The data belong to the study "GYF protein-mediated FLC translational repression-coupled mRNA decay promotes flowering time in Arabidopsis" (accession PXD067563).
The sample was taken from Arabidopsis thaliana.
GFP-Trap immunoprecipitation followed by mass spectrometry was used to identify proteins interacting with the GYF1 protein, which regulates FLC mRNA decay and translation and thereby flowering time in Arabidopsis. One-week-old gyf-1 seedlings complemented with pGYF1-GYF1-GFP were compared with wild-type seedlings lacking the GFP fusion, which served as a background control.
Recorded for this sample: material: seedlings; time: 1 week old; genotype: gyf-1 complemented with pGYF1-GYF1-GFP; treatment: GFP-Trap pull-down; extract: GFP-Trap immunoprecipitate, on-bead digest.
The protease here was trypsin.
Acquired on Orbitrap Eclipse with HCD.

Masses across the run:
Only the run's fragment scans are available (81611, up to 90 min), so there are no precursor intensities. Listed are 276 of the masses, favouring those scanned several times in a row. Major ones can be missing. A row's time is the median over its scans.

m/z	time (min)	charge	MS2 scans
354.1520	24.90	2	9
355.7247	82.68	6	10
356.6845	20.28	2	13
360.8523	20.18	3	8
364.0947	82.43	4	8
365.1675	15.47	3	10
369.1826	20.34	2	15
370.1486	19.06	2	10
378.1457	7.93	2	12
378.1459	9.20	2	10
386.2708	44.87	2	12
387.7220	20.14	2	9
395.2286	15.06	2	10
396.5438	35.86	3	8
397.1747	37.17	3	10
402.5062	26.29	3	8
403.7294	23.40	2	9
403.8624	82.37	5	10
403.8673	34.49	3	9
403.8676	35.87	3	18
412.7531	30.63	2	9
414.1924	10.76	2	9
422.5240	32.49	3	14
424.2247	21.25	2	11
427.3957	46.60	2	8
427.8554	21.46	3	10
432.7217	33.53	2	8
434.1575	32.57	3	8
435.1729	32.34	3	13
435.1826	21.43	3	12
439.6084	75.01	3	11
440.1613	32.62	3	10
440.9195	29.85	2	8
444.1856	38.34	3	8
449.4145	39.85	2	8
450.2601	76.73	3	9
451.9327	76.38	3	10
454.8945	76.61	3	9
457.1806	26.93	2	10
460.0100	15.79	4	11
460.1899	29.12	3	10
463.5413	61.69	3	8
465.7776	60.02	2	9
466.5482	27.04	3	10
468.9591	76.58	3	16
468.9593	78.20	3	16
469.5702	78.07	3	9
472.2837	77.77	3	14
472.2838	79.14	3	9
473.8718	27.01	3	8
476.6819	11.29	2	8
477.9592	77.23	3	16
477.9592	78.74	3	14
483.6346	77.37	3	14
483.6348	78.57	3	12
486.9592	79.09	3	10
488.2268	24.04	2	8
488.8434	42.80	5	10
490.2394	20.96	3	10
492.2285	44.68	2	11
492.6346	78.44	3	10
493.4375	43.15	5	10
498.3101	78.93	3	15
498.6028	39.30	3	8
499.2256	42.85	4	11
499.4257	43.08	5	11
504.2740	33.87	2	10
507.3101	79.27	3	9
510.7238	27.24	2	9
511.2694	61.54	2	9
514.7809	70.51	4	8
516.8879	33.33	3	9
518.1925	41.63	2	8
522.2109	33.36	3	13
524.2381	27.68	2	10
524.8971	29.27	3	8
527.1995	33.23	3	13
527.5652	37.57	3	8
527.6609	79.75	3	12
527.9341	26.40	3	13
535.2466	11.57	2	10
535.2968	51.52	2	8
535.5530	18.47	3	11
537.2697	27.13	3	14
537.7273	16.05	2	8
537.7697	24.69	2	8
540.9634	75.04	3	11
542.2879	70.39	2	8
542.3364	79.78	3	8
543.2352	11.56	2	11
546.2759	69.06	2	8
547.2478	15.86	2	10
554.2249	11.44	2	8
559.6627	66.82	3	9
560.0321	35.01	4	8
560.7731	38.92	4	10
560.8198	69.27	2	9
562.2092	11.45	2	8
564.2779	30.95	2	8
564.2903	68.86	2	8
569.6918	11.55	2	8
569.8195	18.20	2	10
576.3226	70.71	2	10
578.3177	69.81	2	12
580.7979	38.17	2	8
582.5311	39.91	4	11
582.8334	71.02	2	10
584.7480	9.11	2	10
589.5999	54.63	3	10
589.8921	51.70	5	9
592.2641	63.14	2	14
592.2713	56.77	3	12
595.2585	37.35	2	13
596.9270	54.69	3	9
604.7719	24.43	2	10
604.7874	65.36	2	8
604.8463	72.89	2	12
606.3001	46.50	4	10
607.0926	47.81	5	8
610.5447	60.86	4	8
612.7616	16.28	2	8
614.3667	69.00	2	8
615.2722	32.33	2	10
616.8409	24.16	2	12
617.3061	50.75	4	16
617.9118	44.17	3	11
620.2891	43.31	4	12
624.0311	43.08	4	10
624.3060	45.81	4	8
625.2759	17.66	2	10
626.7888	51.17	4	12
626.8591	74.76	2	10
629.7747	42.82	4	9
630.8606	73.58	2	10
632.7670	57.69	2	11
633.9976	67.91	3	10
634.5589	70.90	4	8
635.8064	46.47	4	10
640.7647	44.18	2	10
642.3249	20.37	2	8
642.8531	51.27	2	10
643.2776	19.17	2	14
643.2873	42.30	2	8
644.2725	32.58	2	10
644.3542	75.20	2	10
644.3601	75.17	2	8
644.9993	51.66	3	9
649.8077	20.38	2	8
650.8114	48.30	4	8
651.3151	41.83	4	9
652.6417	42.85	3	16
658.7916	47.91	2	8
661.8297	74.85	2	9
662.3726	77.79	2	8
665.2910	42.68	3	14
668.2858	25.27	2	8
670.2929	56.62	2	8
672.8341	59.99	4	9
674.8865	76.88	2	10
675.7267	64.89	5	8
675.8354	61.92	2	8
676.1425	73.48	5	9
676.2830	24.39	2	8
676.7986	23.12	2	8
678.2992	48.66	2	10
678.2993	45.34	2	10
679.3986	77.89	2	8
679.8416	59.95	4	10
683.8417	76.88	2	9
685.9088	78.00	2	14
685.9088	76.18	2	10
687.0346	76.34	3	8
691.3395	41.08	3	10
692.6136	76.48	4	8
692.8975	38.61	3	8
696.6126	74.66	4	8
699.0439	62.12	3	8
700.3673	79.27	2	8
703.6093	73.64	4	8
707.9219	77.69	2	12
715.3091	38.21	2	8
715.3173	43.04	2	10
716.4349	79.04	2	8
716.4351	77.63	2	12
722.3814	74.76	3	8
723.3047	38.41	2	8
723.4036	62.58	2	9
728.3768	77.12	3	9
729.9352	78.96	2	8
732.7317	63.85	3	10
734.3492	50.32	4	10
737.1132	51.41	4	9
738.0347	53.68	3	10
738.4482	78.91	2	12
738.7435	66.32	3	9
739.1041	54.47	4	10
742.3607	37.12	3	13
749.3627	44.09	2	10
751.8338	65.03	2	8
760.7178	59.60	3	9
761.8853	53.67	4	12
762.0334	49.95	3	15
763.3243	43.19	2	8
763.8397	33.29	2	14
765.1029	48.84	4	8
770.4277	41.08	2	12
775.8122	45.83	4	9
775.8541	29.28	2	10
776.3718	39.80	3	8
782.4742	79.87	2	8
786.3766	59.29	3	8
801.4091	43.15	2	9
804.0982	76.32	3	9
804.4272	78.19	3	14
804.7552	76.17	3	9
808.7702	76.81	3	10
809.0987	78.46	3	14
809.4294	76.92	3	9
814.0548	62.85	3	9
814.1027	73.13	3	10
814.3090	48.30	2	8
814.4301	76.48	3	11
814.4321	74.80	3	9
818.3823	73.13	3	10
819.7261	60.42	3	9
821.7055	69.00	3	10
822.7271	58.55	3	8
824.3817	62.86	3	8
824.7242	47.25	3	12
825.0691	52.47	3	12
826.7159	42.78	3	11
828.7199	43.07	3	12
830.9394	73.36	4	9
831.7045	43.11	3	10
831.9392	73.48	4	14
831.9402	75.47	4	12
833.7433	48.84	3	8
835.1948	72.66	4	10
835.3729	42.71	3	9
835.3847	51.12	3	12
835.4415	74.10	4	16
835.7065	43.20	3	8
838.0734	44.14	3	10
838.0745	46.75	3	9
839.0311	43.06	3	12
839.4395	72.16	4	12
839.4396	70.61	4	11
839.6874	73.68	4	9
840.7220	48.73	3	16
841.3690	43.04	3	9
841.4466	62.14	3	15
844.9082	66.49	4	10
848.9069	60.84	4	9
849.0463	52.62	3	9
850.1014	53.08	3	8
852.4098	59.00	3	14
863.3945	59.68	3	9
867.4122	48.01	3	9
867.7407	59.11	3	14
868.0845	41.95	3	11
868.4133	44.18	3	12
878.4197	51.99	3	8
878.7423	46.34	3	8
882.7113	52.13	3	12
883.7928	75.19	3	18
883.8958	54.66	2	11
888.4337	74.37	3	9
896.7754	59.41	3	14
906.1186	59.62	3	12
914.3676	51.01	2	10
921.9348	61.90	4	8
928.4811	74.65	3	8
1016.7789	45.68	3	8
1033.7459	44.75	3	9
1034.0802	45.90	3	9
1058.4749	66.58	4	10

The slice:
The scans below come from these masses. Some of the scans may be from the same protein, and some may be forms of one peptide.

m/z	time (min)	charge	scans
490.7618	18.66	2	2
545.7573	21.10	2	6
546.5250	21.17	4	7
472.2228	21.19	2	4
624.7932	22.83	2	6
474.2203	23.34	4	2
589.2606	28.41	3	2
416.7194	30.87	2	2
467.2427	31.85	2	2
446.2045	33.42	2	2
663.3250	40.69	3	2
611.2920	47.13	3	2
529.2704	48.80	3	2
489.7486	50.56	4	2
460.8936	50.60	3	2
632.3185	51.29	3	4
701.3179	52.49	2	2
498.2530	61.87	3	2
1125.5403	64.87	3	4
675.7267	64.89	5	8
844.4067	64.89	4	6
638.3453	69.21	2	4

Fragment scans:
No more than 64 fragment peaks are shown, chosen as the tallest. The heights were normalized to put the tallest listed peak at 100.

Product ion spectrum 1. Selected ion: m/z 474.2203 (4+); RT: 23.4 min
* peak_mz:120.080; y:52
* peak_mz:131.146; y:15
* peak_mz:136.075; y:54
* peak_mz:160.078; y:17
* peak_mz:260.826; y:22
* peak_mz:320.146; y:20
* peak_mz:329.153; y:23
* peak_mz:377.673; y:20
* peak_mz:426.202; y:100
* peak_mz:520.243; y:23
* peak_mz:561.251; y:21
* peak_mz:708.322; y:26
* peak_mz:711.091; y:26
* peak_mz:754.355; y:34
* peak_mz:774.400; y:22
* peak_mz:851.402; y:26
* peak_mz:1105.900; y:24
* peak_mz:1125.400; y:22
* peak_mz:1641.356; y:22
Interpreted peaks: 120.08 imm F, 136.08 imm Y, 320.15 y5-H2O^2, 329.15 y5^2, 377.67 y6^2, 426.20 y7^2, 520.24 y4, 561.25 b5, 708.32 b6, 754.36 y6, 851.40 y7
Ranked matches:
- KSESEFYATPPHTEDR [0.90]

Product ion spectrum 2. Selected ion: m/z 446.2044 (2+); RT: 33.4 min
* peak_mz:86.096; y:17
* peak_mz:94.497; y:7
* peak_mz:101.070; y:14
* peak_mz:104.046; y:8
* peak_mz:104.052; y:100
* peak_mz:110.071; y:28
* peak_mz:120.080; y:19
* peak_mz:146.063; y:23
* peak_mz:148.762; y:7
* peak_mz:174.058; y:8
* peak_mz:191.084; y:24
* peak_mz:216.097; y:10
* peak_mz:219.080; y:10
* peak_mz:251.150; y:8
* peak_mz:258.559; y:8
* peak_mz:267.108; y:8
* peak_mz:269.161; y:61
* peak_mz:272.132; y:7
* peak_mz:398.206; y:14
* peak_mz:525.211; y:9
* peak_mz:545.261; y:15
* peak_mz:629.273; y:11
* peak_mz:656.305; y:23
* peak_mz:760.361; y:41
Interpreted peaks: 86.10 imm L/I, 101.07 imm Q, 104.05 imm M, 110.07 imm H, 120.08 imm F, 191.08 a2, 216.10 internal SQ, 219.08 b2, 251.15 y2-H2O, 267.11 internal EH, 269.16 y2, 398.21 y3, 656.31 y5-NH3, 760.36 y6
Ranked matches:
- MSQFEHL [0.99]

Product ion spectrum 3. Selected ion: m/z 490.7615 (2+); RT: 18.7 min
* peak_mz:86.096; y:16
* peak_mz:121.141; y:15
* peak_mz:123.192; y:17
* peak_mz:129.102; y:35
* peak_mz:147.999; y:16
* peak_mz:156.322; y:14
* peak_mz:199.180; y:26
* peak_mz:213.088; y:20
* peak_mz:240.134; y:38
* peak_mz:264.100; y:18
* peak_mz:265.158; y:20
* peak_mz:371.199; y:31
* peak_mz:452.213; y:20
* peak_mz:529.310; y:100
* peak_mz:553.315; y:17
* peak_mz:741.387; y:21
Interpreted peaks: 86.10 imm L/I, 213.09 internal PD, 240.13 b2, 265.16 y5^2, 371.20 y7^2, 452.21 b4, 529.31 y5, 741.39 y7
Ranked matches:
- [-17.0265]-QKPDPSLGR [0.90]

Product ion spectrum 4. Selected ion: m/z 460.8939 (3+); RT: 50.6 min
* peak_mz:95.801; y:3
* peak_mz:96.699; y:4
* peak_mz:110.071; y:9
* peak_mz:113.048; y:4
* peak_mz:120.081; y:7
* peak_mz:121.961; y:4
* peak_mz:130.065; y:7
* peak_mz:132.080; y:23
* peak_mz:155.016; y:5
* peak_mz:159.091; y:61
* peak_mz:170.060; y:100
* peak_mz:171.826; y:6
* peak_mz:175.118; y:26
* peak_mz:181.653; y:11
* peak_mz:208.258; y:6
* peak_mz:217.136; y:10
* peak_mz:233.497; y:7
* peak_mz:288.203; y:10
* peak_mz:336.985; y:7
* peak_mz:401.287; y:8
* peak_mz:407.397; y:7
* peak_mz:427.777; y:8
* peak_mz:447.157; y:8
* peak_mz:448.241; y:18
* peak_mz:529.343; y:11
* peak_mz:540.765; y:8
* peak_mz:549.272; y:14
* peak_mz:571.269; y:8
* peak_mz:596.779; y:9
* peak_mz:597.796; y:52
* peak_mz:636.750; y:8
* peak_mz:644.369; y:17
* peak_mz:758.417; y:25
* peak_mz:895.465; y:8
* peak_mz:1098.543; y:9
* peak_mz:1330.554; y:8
Interpreted peaks: 110.07 imm H, 159.09 imm W, 175.12 y1, 288.20 y2, 401.29 y3, 448.24 y7^2, 529.34 y4, 540.77 y9-NH3^2, 549.27 y9^2, 597.80 y10^2, 644.37 y5, 758.42 y6, 895.47 y7
Ranked matches:
- WPSDHNDQLLR [0.99]

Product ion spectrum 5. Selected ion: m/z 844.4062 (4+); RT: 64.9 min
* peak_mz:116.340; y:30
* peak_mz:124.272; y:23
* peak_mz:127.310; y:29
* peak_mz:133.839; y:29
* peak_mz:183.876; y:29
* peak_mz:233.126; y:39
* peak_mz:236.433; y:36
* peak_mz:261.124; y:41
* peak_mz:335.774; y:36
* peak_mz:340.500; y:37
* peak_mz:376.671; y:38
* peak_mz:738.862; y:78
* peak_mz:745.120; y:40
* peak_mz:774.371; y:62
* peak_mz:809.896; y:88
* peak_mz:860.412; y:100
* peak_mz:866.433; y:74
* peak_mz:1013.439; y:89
Interpreted peaks: 233.13 internal PY-CO, 261.12 internal PY, 738.86 y13^2, 774.37 y14^2, 809.90 y15^2, 860.41 y7, 866.43 y16^2, 1013.44 b10
Ranked matches:
- SSGHPSQNFAPYIEQLAAGNFGQLPHEGHQR [0.60]

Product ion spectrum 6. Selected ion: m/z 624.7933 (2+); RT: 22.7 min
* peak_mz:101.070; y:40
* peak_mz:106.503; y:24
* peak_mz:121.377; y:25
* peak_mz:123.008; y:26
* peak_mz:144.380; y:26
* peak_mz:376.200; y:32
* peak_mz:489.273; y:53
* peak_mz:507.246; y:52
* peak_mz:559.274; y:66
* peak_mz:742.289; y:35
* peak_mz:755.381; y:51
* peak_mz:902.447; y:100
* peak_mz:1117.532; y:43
Interpreted peaks: 101.07 imm Q, 376.20 y3, 489.27 y4, 507.25 y8-NH3^2, 559.27 y9^2, 742.29 b6-H2O, 755.38 y6, 902.45 y7, 1117.53 y9
Ranked matches:
- MSQFEHLSNR [0.99]

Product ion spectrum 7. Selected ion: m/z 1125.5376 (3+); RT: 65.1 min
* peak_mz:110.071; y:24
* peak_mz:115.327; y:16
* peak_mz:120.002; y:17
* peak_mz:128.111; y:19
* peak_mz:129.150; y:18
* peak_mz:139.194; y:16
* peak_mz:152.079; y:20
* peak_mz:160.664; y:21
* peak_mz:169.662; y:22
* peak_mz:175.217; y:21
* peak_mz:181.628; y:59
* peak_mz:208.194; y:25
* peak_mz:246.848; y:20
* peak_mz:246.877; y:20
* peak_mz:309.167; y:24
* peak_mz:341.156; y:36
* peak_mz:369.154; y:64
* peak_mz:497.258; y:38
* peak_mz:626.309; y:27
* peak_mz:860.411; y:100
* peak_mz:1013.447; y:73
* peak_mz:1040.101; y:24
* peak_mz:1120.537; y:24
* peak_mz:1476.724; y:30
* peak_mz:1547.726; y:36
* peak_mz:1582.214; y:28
Interpreted peaks: 110.07 imm H, 341.16 b7^2, 369.15 b4, 497.26 y4, 626.31 y5, 860.41 y7, 1013.45 b10, 1476.72 y13, 1547.73 y14
Ranked matches:
- SSGHPSQNFAPYIEQLAAGNFGQLPHEGHQR [0.90]

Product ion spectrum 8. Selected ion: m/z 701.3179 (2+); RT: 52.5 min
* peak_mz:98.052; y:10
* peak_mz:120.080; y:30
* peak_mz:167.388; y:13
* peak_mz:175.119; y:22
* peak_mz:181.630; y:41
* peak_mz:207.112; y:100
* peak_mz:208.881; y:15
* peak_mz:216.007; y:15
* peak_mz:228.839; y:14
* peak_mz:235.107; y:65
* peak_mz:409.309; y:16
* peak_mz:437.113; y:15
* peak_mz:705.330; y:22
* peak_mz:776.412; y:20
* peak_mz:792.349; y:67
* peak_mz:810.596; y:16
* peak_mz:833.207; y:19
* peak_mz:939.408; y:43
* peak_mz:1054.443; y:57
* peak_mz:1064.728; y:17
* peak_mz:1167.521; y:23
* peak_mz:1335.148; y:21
Interpreted peaks: 120.08 imm F, 175.12 y1, 207.11 a2, 235.11 b2, 792.35 y7, 939.41 y8, 1054.44 y9, 1167.52 y10
Ranked matches:
- SFLDFSTQDEGR [0.90]

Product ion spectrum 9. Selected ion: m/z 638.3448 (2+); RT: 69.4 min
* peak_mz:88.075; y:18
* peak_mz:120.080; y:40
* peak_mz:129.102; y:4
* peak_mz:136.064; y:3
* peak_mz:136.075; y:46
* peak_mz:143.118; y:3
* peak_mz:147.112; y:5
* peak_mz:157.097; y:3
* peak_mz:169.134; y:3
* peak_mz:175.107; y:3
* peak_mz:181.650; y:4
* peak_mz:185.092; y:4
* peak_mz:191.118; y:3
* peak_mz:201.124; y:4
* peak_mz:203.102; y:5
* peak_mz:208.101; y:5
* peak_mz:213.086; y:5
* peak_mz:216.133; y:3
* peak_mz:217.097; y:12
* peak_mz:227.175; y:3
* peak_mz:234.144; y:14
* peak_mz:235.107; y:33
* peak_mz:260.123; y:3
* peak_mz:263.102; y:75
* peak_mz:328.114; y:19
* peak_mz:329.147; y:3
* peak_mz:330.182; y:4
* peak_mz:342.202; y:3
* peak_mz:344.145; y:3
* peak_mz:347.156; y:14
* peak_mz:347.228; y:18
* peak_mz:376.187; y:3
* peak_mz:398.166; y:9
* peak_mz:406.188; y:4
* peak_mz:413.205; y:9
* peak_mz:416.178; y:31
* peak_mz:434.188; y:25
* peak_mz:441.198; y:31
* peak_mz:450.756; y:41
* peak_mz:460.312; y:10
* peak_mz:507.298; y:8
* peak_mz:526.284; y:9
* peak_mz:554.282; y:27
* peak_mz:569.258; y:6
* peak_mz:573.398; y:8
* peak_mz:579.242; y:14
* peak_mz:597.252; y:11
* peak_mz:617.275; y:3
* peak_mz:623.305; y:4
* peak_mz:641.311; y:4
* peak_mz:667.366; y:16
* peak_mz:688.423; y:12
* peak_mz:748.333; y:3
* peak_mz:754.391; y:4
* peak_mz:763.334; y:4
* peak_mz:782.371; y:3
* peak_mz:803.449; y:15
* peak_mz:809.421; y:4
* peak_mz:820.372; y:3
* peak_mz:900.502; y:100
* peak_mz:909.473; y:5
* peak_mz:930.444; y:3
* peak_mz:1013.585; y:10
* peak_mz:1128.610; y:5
Interpreted peaks: 120.08 imm F, 129.10 y1-H2O, 147.11 y1, 185.09 internal PD-CO, 201.12 internal LS, 213.09 internal PD, 216.13 y2-H2O, 227.18 internal LI, 234.14 y2, 235.11 a2, 263.10 b2, 328.11 internal PDD, 342.20 internal DLI, 344.15 internal DDL, 347.23 y3, 376.19 b3, 441.20 internal DLPD, 450.76 y8^2, 460.31 y4, 507.30 y9^2, 554.28 internal PDDLI, 573.40 y5, 667.37 internal PDDLIL, 688.42 y6, 803.45 y7, 900.50 y8, 1013.59 y9, 1128.61 y10
Ranked matches:
- FDLPDDLILSK [0.99]

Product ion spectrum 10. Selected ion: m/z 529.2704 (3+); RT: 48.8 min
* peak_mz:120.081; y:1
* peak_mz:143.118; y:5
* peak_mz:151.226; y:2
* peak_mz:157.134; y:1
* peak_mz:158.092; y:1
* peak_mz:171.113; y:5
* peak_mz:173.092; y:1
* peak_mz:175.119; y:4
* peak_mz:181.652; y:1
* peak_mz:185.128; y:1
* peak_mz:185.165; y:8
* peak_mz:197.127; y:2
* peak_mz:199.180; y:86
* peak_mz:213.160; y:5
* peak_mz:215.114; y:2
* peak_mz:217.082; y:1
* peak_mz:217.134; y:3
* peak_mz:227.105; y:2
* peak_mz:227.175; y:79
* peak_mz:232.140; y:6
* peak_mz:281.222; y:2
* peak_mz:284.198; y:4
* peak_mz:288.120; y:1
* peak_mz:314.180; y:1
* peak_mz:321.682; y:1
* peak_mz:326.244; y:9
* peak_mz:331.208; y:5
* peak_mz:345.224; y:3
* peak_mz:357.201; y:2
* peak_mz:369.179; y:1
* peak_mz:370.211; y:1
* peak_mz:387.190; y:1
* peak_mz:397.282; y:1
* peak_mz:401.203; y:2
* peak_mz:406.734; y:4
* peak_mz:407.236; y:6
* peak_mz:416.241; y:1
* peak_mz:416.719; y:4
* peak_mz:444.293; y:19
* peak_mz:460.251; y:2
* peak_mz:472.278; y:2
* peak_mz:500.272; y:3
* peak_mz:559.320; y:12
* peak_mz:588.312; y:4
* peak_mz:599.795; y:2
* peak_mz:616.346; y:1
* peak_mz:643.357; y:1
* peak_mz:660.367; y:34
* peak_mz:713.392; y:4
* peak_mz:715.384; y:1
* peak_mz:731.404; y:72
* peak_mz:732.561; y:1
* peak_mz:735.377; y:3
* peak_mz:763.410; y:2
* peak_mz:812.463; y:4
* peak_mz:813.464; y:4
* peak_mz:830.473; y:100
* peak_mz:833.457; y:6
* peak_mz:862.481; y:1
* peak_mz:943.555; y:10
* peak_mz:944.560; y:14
Interpreted peaks: 120.08 imm F, 157.13 a2, 158.09 y1-NH3, 175.12 y1, 185.13 b2, 215.11 y2-NH3, 232.14 y2, 345.22 y3, 370.21 b4, 416.72 y7^2, 460.25 y4, 588.31 y5, 599.80 y11-H2O^2, 735.38 y6
Ranked matches:
- LANAPEGTPFQDLGR [0.90]
Another precursor seems to contribute: ILVATDLVGR (2+, m/z 528.82): 227.18 b2, 326.24 b3, 331.21 y3, 397.28 b4, 444.29 y4, 559.32 y5, 660.37 y6, 731.40 y7, 830.47 y8, 943.56 y9

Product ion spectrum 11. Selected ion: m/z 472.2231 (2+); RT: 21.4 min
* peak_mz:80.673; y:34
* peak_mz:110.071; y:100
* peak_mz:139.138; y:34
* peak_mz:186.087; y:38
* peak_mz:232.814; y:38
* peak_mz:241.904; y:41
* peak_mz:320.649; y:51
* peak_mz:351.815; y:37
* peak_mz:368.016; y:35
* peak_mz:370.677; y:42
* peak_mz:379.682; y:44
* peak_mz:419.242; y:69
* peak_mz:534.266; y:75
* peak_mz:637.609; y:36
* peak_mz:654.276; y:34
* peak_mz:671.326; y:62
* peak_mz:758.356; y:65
Interpreted peaks: 110.07 imm H, 186.09 b2, 370.68 y6-H2O^2, 379.68 y6^2, 419.24 y3, 534.27 y4, 671.33 y5, 758.36 y6
Ranked matches:
- GQSHDFPR [0.99]

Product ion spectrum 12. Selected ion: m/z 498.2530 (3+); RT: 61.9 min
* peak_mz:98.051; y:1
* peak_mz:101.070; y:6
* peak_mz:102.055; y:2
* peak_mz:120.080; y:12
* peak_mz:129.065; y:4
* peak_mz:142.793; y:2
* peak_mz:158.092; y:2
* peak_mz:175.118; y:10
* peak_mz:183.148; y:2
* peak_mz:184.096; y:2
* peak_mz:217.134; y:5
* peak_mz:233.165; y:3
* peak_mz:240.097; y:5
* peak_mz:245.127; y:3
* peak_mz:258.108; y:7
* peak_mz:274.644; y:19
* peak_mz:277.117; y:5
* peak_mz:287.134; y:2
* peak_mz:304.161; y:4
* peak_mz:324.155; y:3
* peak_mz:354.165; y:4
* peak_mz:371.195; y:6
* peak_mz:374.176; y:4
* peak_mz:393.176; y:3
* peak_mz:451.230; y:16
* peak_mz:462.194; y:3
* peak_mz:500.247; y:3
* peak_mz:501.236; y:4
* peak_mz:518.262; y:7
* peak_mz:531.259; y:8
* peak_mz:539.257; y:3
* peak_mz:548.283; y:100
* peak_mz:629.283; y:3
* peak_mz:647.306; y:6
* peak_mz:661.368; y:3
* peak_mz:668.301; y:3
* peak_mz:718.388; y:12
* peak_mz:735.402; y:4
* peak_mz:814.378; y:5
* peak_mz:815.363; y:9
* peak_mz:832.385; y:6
Interpreted peaks: 101.07 a1, 102.06 imm E, 120.08 imm F, 158.09 y1-NH3, 175.12 y1, 217.13 internal PF-CO, 240.10 b2-H2O, 245.13 internal PF, 258.11 b2, 274.64 y4^2, 277.12 internal FE, 287.13 y2-NH3, 304.16 y2, 354.17 b3-NH3, 371.20 b3, 451.23 y3, 500.25 b4-H2O, 501.24 b4-NH3, 518.26 b4, 531.26 y4-NH3, 548.28 y4, 647.31 b5, 661.37 y5, 718.39 y6, 814.38 b7-H2O, 815.36 b7-NH3, 832.39 b7
Ranked matches:
- QELFEQGLPFER [0.99]

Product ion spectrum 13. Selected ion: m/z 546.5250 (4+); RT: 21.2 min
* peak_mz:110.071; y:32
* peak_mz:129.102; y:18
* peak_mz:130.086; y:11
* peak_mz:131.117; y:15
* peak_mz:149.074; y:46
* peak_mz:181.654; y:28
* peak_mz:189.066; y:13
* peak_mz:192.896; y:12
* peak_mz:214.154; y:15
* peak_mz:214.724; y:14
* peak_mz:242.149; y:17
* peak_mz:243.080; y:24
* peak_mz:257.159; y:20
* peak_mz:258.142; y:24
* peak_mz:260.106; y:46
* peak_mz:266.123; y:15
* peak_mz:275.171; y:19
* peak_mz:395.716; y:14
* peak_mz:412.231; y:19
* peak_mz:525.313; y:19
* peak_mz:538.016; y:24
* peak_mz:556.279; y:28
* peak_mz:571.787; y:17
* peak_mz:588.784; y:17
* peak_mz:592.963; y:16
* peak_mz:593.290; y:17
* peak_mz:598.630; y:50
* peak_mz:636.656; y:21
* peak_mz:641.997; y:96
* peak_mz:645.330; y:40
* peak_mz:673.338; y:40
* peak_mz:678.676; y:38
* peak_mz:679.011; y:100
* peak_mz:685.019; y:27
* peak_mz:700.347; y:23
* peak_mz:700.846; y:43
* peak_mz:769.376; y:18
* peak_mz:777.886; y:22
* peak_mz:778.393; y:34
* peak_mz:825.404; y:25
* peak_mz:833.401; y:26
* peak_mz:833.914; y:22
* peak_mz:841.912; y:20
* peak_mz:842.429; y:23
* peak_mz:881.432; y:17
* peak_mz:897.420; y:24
Interpreted peaks: 110.07 imm H, 129.10 y1-H2O, 130.09 y1-NH3, 214.15 internal QL-CO, 242.15 internal QL, 243.08 b2-NH3, 257.16 y2-H2O, 258.14 y2-NH3, 260.11 b2, 266.12 internal QH, 275.17 y2, 395.72 y6^2, 412.23 y3, 525.31 y4, 588.78 y9^2, 642.00 y15^3, 645.33 y10^2, 700.35 y11-H2O^2, 700.85 y11-NH3^2, 769.38 y12-NH3^2, 777.89 y12^2, 778.39 y12^2 M+1, 833.40 y13-NH3^2, 841.91 y13^2, 897.42 y14-NH3^2
Ranked matches:
- MQLQQHQLEQEHQLHQK [0.99]

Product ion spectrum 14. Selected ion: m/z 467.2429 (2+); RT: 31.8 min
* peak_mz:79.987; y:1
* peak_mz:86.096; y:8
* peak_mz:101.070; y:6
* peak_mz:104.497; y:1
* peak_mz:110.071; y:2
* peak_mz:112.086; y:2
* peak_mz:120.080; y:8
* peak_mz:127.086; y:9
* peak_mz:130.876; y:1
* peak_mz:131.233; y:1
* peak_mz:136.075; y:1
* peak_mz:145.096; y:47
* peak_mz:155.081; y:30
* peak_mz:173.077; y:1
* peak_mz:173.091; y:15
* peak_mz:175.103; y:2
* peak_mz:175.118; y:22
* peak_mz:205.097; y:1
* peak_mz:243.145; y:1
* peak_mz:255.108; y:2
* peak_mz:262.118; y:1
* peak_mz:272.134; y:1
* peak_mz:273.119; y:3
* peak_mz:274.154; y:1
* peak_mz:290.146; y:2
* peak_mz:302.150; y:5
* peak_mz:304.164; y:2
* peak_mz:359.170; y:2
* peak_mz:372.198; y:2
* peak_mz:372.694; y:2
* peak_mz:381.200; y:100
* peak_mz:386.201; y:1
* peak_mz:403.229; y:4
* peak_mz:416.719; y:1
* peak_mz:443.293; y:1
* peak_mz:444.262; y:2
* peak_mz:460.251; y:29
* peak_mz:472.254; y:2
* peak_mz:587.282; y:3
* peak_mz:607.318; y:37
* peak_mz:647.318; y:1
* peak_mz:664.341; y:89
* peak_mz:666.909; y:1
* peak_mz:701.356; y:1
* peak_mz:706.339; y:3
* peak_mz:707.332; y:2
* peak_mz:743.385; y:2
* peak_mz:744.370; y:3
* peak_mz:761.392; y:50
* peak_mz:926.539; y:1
Interpreted peaks: 86.10 imm L/I, 112.09 imm R-NH3, 120.08 imm F, 145.10 a2, 155.08 b2-H2O, 173.09 b2, 175.12 y1, 205.10 internal GF, 262.12 internal GFG, 272.13 y2-H2O, 273.12 y2-NH3, 290.15 y2, 302.15 internal PGF, 304.16 y5^2, 359.17 internal PGFG, 372.20 y7-H2O^2, 381.20 y7^2, 386.20 y3-NH3, 403.23 y3, 416.72 y8^2, 460.25 y4, 472.25 internal PGFGL, 587.28 internal PGFGLD, 607.32 y5, 647.32 y6-NH3, 664.34 y6, 743.39 y7-H2O, 744.37 y7-NH3, 761.39 y7
Ranked matches:
- TAPGFGLDR [0.99]

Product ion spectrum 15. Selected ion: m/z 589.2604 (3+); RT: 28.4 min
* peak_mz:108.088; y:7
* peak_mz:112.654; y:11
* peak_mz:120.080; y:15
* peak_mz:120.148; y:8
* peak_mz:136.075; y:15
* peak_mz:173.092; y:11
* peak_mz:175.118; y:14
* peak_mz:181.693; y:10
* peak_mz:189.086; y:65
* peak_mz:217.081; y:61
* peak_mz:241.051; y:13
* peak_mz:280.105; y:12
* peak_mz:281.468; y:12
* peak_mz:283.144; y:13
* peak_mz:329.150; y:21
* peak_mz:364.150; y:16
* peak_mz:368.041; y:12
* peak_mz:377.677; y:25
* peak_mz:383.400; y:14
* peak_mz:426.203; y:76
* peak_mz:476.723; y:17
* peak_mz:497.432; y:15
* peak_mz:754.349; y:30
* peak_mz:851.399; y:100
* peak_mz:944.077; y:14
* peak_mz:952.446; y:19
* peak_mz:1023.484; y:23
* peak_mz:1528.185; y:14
Against scan 1, this peptide measures about 128.09 Da lighter. The peaks in common include scan 1's y5^2, y6, y6^2, y7 and y7^2.
Interpreted peaks: 120.08 imm F, 136.08 imm Y, 173.09 internal AT, 175.12 y1, 189.09 a2, 217.08 b2, 329.15 y5^2, 364.15 internal SEF, 377.68 y6^2, 426.20 y7^2, 476.72 y8^2, 754.35 y6, 851.40 y7, 952.45 y8, 1023.48 y9
Ranked matches:
- SESEFYATPPHTEDR [0.99]

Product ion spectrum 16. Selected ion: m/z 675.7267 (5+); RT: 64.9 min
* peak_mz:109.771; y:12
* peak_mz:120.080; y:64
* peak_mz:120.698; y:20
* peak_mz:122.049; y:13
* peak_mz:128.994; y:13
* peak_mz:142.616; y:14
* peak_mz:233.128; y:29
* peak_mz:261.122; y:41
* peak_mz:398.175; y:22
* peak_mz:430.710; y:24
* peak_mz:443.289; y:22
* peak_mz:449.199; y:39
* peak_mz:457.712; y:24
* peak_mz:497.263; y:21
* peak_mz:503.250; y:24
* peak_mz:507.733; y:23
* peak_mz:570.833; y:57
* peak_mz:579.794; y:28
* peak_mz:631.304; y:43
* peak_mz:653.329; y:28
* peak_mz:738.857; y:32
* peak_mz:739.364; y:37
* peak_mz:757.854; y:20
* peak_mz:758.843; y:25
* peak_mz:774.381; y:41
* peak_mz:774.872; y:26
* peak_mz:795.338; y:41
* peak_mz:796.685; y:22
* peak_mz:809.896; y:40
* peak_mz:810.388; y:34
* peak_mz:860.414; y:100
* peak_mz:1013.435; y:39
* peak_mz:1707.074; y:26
The same neutral mass as scan 7, in a different charge state and at about the same time. The peaks in common include that scan's b10, y4 and y7.
Interpreted peaks: 120.08 imm F, 233.13 internal PY-CO, 261.12 internal PY, 398.18 b8^2, 430.71 y7^2, 497.26 y4, 503.25 internal PYIE, 579.79 y10^2, 653.33 y11^2, 738.86 y13^2, 739.36 y13^2 M+1, 774.38 y14^2, 795.34 b8, 809.90 y15^2, 860.41 y7, 1013.44 b10
Ranked matches:
- SSGHPSQNFAPYIEQLAAGNFGQLPHEGHQR [0.90]

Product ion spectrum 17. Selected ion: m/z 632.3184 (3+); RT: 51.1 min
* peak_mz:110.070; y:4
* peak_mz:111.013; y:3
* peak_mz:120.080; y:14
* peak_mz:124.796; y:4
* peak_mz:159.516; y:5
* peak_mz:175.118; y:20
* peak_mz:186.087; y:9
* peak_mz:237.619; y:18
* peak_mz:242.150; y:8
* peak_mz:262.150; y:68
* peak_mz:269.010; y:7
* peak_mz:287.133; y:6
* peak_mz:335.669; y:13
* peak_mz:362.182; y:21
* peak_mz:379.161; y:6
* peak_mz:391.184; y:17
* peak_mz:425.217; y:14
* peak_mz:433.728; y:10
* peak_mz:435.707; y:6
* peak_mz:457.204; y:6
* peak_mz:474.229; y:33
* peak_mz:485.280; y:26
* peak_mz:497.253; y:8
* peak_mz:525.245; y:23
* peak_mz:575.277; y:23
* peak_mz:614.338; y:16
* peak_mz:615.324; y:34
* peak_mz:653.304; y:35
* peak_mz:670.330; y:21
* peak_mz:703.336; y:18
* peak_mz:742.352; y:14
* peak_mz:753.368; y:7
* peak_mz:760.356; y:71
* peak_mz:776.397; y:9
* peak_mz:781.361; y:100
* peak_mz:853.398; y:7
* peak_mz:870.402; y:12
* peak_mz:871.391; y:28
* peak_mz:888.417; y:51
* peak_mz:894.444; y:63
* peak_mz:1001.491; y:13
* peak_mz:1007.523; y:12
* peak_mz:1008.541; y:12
Interpreted peaks: 110.07 imm H, 175.12 y1, 186.09 internal QG, 237.62 y4^2, 242.15 internal QI, 262.15 y2, 287.13 internal GQT, 362.18 b3, 391.18 b6^2, 435.71 y8-H2O^2, 457.20 y4-NH3, 474.23 y4, 497.25 a4, 525.25 b4, 575.28 y5, 653.30 b5, 703.34 y6, 742.35 y7-H2O, 753.37 a6, 760.36 y7, 781.36 b6, 870.40 y8-H2O, 871.39 y8-NH3, 888.42 y8, 894.44 b7, 1001.49 y9, 1007.52 b8
Ranked matches:
- [-17.0265]-QLHYQQILQGQTPDSR [0.99]

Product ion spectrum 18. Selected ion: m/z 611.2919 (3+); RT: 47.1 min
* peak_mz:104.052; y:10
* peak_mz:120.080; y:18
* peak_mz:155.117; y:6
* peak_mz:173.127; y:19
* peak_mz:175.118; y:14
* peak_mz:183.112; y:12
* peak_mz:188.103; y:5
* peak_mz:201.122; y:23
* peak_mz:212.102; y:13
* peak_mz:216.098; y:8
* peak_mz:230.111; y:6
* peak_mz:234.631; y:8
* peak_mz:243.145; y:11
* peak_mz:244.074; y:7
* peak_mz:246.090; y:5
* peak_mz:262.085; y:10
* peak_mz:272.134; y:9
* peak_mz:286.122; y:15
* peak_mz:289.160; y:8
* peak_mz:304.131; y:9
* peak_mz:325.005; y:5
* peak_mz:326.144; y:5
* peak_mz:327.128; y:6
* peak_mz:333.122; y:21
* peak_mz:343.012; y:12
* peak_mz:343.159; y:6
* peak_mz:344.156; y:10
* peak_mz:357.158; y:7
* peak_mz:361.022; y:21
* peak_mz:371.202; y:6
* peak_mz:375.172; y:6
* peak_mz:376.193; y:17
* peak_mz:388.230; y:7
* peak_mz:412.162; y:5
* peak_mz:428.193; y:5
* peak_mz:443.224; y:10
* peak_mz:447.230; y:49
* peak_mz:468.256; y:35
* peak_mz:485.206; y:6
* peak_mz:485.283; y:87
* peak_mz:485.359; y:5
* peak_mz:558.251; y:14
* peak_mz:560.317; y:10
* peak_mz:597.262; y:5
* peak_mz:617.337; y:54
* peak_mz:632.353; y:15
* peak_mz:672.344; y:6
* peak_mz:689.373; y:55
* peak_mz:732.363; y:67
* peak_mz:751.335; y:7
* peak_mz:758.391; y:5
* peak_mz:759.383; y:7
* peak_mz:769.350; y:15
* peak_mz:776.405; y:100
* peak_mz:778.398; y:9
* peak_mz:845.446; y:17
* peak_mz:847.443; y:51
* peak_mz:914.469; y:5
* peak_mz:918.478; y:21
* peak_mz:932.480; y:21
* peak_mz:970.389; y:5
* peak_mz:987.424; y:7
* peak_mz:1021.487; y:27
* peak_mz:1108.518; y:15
Interpreted peaks: 104.05 imm M, 175.12 y1, 188.10 a2, 216.10 b2, 272.13 y2-NH3, 289.16 y2, 326.14 b3-H2O, 327.13 b3-NH3, 333.12 internal NMS, 343.16 internal QVD, 344.16 b3, 376.19 y3, 443.22 b4, 447.23 y4, 558.25 b5, 560.32 y5, 617.34 y6, 732.36 y7, 751.34 b7-H2O, 769.35 b7, 845.45 y8, 914.47 y9-H2O, 932.48 y9, 970.39 b9-NH3, 987.42 b9
Ranked matches:
- NTQVDPNMSLDGLASNR [0.99]

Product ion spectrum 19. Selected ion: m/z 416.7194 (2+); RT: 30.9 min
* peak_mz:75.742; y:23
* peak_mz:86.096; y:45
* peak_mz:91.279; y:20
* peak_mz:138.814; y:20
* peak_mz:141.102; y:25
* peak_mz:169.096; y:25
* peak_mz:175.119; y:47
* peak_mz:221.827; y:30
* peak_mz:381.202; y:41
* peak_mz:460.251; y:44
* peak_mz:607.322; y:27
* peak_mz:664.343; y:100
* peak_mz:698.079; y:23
Relative to scan 14, the neutral mass is about 101.05 Da lighter. Recurring here: scan 14's y1, y4, y5, y6 and y7^2.
Interpreted peaks: 86.10 imm L/I, 141.10 a2, 169.10 b2, 175.12 y1, 381.20 y7^2, 460.25 y4, 607.32 y5, 664.34 y6
Ranked matches:
- APGFGLDR [0.99]

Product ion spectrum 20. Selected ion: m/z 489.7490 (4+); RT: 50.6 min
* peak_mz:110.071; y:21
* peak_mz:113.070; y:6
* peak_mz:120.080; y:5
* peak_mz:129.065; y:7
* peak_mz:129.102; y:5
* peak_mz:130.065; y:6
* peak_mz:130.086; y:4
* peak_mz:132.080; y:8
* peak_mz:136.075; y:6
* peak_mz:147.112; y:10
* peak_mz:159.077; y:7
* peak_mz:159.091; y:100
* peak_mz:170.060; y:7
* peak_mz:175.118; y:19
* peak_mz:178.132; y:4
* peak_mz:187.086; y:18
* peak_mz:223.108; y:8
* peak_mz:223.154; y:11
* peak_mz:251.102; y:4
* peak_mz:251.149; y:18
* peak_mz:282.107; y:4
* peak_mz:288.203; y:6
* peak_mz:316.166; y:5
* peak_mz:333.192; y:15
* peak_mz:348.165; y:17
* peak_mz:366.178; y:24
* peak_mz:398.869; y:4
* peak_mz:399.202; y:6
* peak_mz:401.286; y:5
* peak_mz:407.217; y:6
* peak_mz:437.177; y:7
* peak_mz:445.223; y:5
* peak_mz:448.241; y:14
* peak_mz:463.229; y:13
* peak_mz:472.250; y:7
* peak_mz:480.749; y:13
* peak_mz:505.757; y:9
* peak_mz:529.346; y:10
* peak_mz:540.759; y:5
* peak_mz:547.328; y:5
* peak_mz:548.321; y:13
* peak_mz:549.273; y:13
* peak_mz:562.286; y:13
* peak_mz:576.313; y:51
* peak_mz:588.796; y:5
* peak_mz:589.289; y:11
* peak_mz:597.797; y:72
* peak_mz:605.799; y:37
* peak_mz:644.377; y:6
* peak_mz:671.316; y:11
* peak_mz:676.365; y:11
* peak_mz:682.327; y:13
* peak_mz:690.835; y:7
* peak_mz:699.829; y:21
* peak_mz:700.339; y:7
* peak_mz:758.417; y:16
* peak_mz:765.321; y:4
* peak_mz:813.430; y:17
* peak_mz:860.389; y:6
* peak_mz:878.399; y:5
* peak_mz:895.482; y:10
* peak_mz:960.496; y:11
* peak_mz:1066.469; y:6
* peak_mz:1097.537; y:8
Compared with scan 4, this peptide measures about 575.31 Da heavier. Shared peaks include that scan's y3, y4, y5, y6, y7, y7^2, y9^2 and y10^2.
Interpreted peaks: 110.07 imm H, 159.09 imm W, 175.12 y1, 223.15 a2, 251.15 b2, 288.20 y2, 348.17 b3-H2O, 366.18 b3, 398.87 y10^3, 399.20 y10^3 M+1, 401.29 y3, 437.18 internal PSDH, 445.22 b4-H2O, 448.24 y7^2, 463.23 b4, 505.76 y8^2, 529.35 y4, 540.76 y9-NH3^2, 548.32 a5, 549.27 y9^2, 576.31 b5, 588.80 y10-H2O^2, 589.29 y10-NH3^2, 597.80 y10^2, 644.38 y5, 682.33 y11-NH3^2, 690.84 y11^2, 758.42 y6, 895.48 y7, 1097.54 y9
Ranked matches:
- HIDPLWPSDHNDQLLR [0.99]
Another precursor seems to contribute: AGMSYFHETIWK (3+, m/z 490.57): 129.07 b2, 147.11 y1, 333.19 y2, 547.33 y4, 676.37 y5, 813.43 y6, 960.50 y7

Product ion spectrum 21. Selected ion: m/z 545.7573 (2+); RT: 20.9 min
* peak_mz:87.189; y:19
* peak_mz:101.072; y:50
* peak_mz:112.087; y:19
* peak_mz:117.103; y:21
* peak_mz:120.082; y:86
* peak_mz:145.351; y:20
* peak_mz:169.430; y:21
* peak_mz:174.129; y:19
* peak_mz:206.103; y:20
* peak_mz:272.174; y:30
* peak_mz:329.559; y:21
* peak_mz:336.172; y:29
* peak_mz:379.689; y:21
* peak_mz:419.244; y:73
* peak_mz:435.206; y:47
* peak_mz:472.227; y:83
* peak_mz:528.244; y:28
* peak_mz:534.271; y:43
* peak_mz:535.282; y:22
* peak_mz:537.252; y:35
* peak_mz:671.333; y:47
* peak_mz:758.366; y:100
Against scan 11, the neutral mass is about 147.07 Da heavier. The peaks in common include scan 11's y3, y4, y5, y6 and y6^2.
Interpreted peaks: 101.07 imm Q, 112.09 imm R-NH3, 120.08 imm F, 272.17 y2, 336.17 y5^2, 379.69 y6^2, 419.24 y3, 435.21 y7-NH3^2, 472.23 y8^2, 534.27 y4, 537.25 parent-NH3^2, 671.33 y5, 758.37 y6
Ranked matches:
- FGQSHDFPR [0.99]

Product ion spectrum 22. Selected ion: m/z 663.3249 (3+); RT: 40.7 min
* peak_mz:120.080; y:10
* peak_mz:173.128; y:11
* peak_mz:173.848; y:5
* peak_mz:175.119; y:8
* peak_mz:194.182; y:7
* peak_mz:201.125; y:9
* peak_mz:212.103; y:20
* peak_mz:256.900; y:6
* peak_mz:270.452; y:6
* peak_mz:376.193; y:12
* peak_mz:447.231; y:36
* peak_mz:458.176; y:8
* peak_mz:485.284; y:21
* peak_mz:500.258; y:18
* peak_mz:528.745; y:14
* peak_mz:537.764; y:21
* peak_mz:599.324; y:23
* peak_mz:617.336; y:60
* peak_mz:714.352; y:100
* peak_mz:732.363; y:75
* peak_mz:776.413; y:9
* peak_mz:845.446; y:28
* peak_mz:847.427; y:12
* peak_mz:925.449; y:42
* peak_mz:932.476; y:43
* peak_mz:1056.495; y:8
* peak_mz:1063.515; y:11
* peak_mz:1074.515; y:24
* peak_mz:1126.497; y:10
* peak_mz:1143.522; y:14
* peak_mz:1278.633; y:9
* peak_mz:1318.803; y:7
Compared with scan 18, this peptide measures about 156.10 Da heavier. Recurring here: that scan's y1, y3, y4, y6, y7, y8 and y9. Moved by the same mass: scan 18's b3 to 500.26 (b4 here), b4 to 599.32 (b5 here), b5 to 714.35 (b6 here), b7 to 925.45 (b8 here), b9 to 1143.52 (b10 here).
Interpreted peaks: 173.13 internal SL-CO, 175.12 y1, 201.13 internal SL, 212.10 internal PN, 376.19 y3, 447.23 y4, 500.26 b4, 528.75 b9^2, 599.32 b5, 617.34 y6, 714.35 b6, 732.36 y7, 845.45 y8, 925.45 b8, 932.48 y9, 1056.50 b9, 1063.52 y10, 1126.50 b10-NH3, 1143.52 b10
Ranked matches:
- RNTQVDPNMSLDGLASNR [0.99]

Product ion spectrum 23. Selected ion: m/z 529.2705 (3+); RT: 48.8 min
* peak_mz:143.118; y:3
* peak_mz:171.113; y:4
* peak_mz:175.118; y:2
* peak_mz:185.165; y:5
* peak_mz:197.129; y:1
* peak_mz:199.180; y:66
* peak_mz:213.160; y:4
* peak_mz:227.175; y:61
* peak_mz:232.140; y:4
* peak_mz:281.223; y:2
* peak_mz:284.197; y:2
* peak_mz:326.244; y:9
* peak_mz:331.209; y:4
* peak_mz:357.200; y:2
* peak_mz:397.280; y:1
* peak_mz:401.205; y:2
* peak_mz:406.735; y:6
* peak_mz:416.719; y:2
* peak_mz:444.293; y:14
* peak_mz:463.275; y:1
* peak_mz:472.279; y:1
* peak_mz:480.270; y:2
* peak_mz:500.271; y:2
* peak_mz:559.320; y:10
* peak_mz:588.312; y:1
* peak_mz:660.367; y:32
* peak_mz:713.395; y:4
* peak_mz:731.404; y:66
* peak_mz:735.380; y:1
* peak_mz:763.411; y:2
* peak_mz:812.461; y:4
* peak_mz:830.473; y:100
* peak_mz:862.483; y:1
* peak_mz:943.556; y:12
The same precursor as scan 10 and at about the same time. Recurring here: that scan's y1, y2, y5, y6 and y7^2.
Interpreted peaks: 175.12 y1, 232.14 y2, 416.72 y7^2, 588.31 y5, 735.38 y6
Ranked matches:
- LANAPEGTPFQDLGR [0.90]
Another precursor seems to contribute: ILVATDLVGR (2+, m/z 528.82): 227.18 b2, 326.24 b3, 331.21 y3, 397.28 b4, 444.29 y4, 559.32 y5, 660.37 y6, 731.40 y7, 830.47 y8, 943.56 y9

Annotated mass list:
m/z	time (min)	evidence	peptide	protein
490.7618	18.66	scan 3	[-17.0265]-QKPDPSLGR	GYF domain-containing protein (F4I982)
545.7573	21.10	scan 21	FGQSHDFPR	GYF domain-containing protein (F4I982)
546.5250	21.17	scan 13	MQLQQHQLEQEHQLHQK	GYF domain-containing protein (F4I982)
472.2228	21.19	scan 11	GQSHDFPR	GYF domain-containing protein (F4I982)
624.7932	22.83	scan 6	MSQFEHLSNR	GYF domain-containing protein (F4I982)
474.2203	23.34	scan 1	KSESEFYATPPHTEDR	GYF domain-containing protein (F4I982)
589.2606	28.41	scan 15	SESEFYATPPHTEDR	GYF domain-containing protein (F4I982)
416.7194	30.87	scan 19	APGFGLDR	GYF domain-containing protein (F4I982)
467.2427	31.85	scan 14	TAPGFGLDR	GYF domain-containing protein (F4I982)
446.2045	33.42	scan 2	MSQFEHL	GYF domain-containing protein (F4I982)
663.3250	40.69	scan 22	RNTQVDPNMSLDGLASNR	GYF domain-containing protein (F4I982)
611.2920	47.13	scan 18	NTQVDPNMSLDGLASNR	GYF domain-containing protein (F4I982)
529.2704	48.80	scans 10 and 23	LANAPEGTPFQDLGR	GYF domain-containing protein (F4I982)
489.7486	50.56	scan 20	HIDPLWPSDHNDQLLR	GYF domain-containing protein (F4I982)
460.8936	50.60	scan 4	WPSDHNDQLLR	GYF domain-containing protein (F4I982)
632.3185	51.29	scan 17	[-17.0265]-QLHYQQILQGQTPDSR	GYF domain-containing protein (F4I982)
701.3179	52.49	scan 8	SFLDFSTQDEGR	GYF domain-containing protein (F4I982)
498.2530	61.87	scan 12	QELFEQGLPFER	GYF domain-containing protein (F4I982)
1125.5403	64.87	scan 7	SSGHPSQNFAPYIEQLAAGNFGQLPHEGHQR	GYF domain-containing protein (F4I982)
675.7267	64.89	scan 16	SSGHPSQNFAPYIEQLAAGNFGQLPHEGHQR	GYF domain-containing protein (F4I982)
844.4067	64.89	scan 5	SSGHPSQNFAPYIEQLAAGNFGQLPHEGHQR (uncertain)	GYF domain-containing protein (F4I982), if the peptide is right
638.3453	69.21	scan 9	FDLPDDLILSK	GYF domain-containing protein (F4I982)

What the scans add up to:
- Scans 1, 2, 3, 4, 6, 7, 8, 9, 10, 11, 12, 13, 14, 15, 16, 17, 18, 19, 20, 21, 22 and 23: 20 peptides of GYF domain-containing protein (At1g24300, F4I982). These scans cover residues 6-16, 224-232, 285-293, 514-528, 598-625, 714-741, 814-830, 842-866, 886-916, 977-992 and 1039-1050 of its 1490 residues. Scan 5 may belong here too.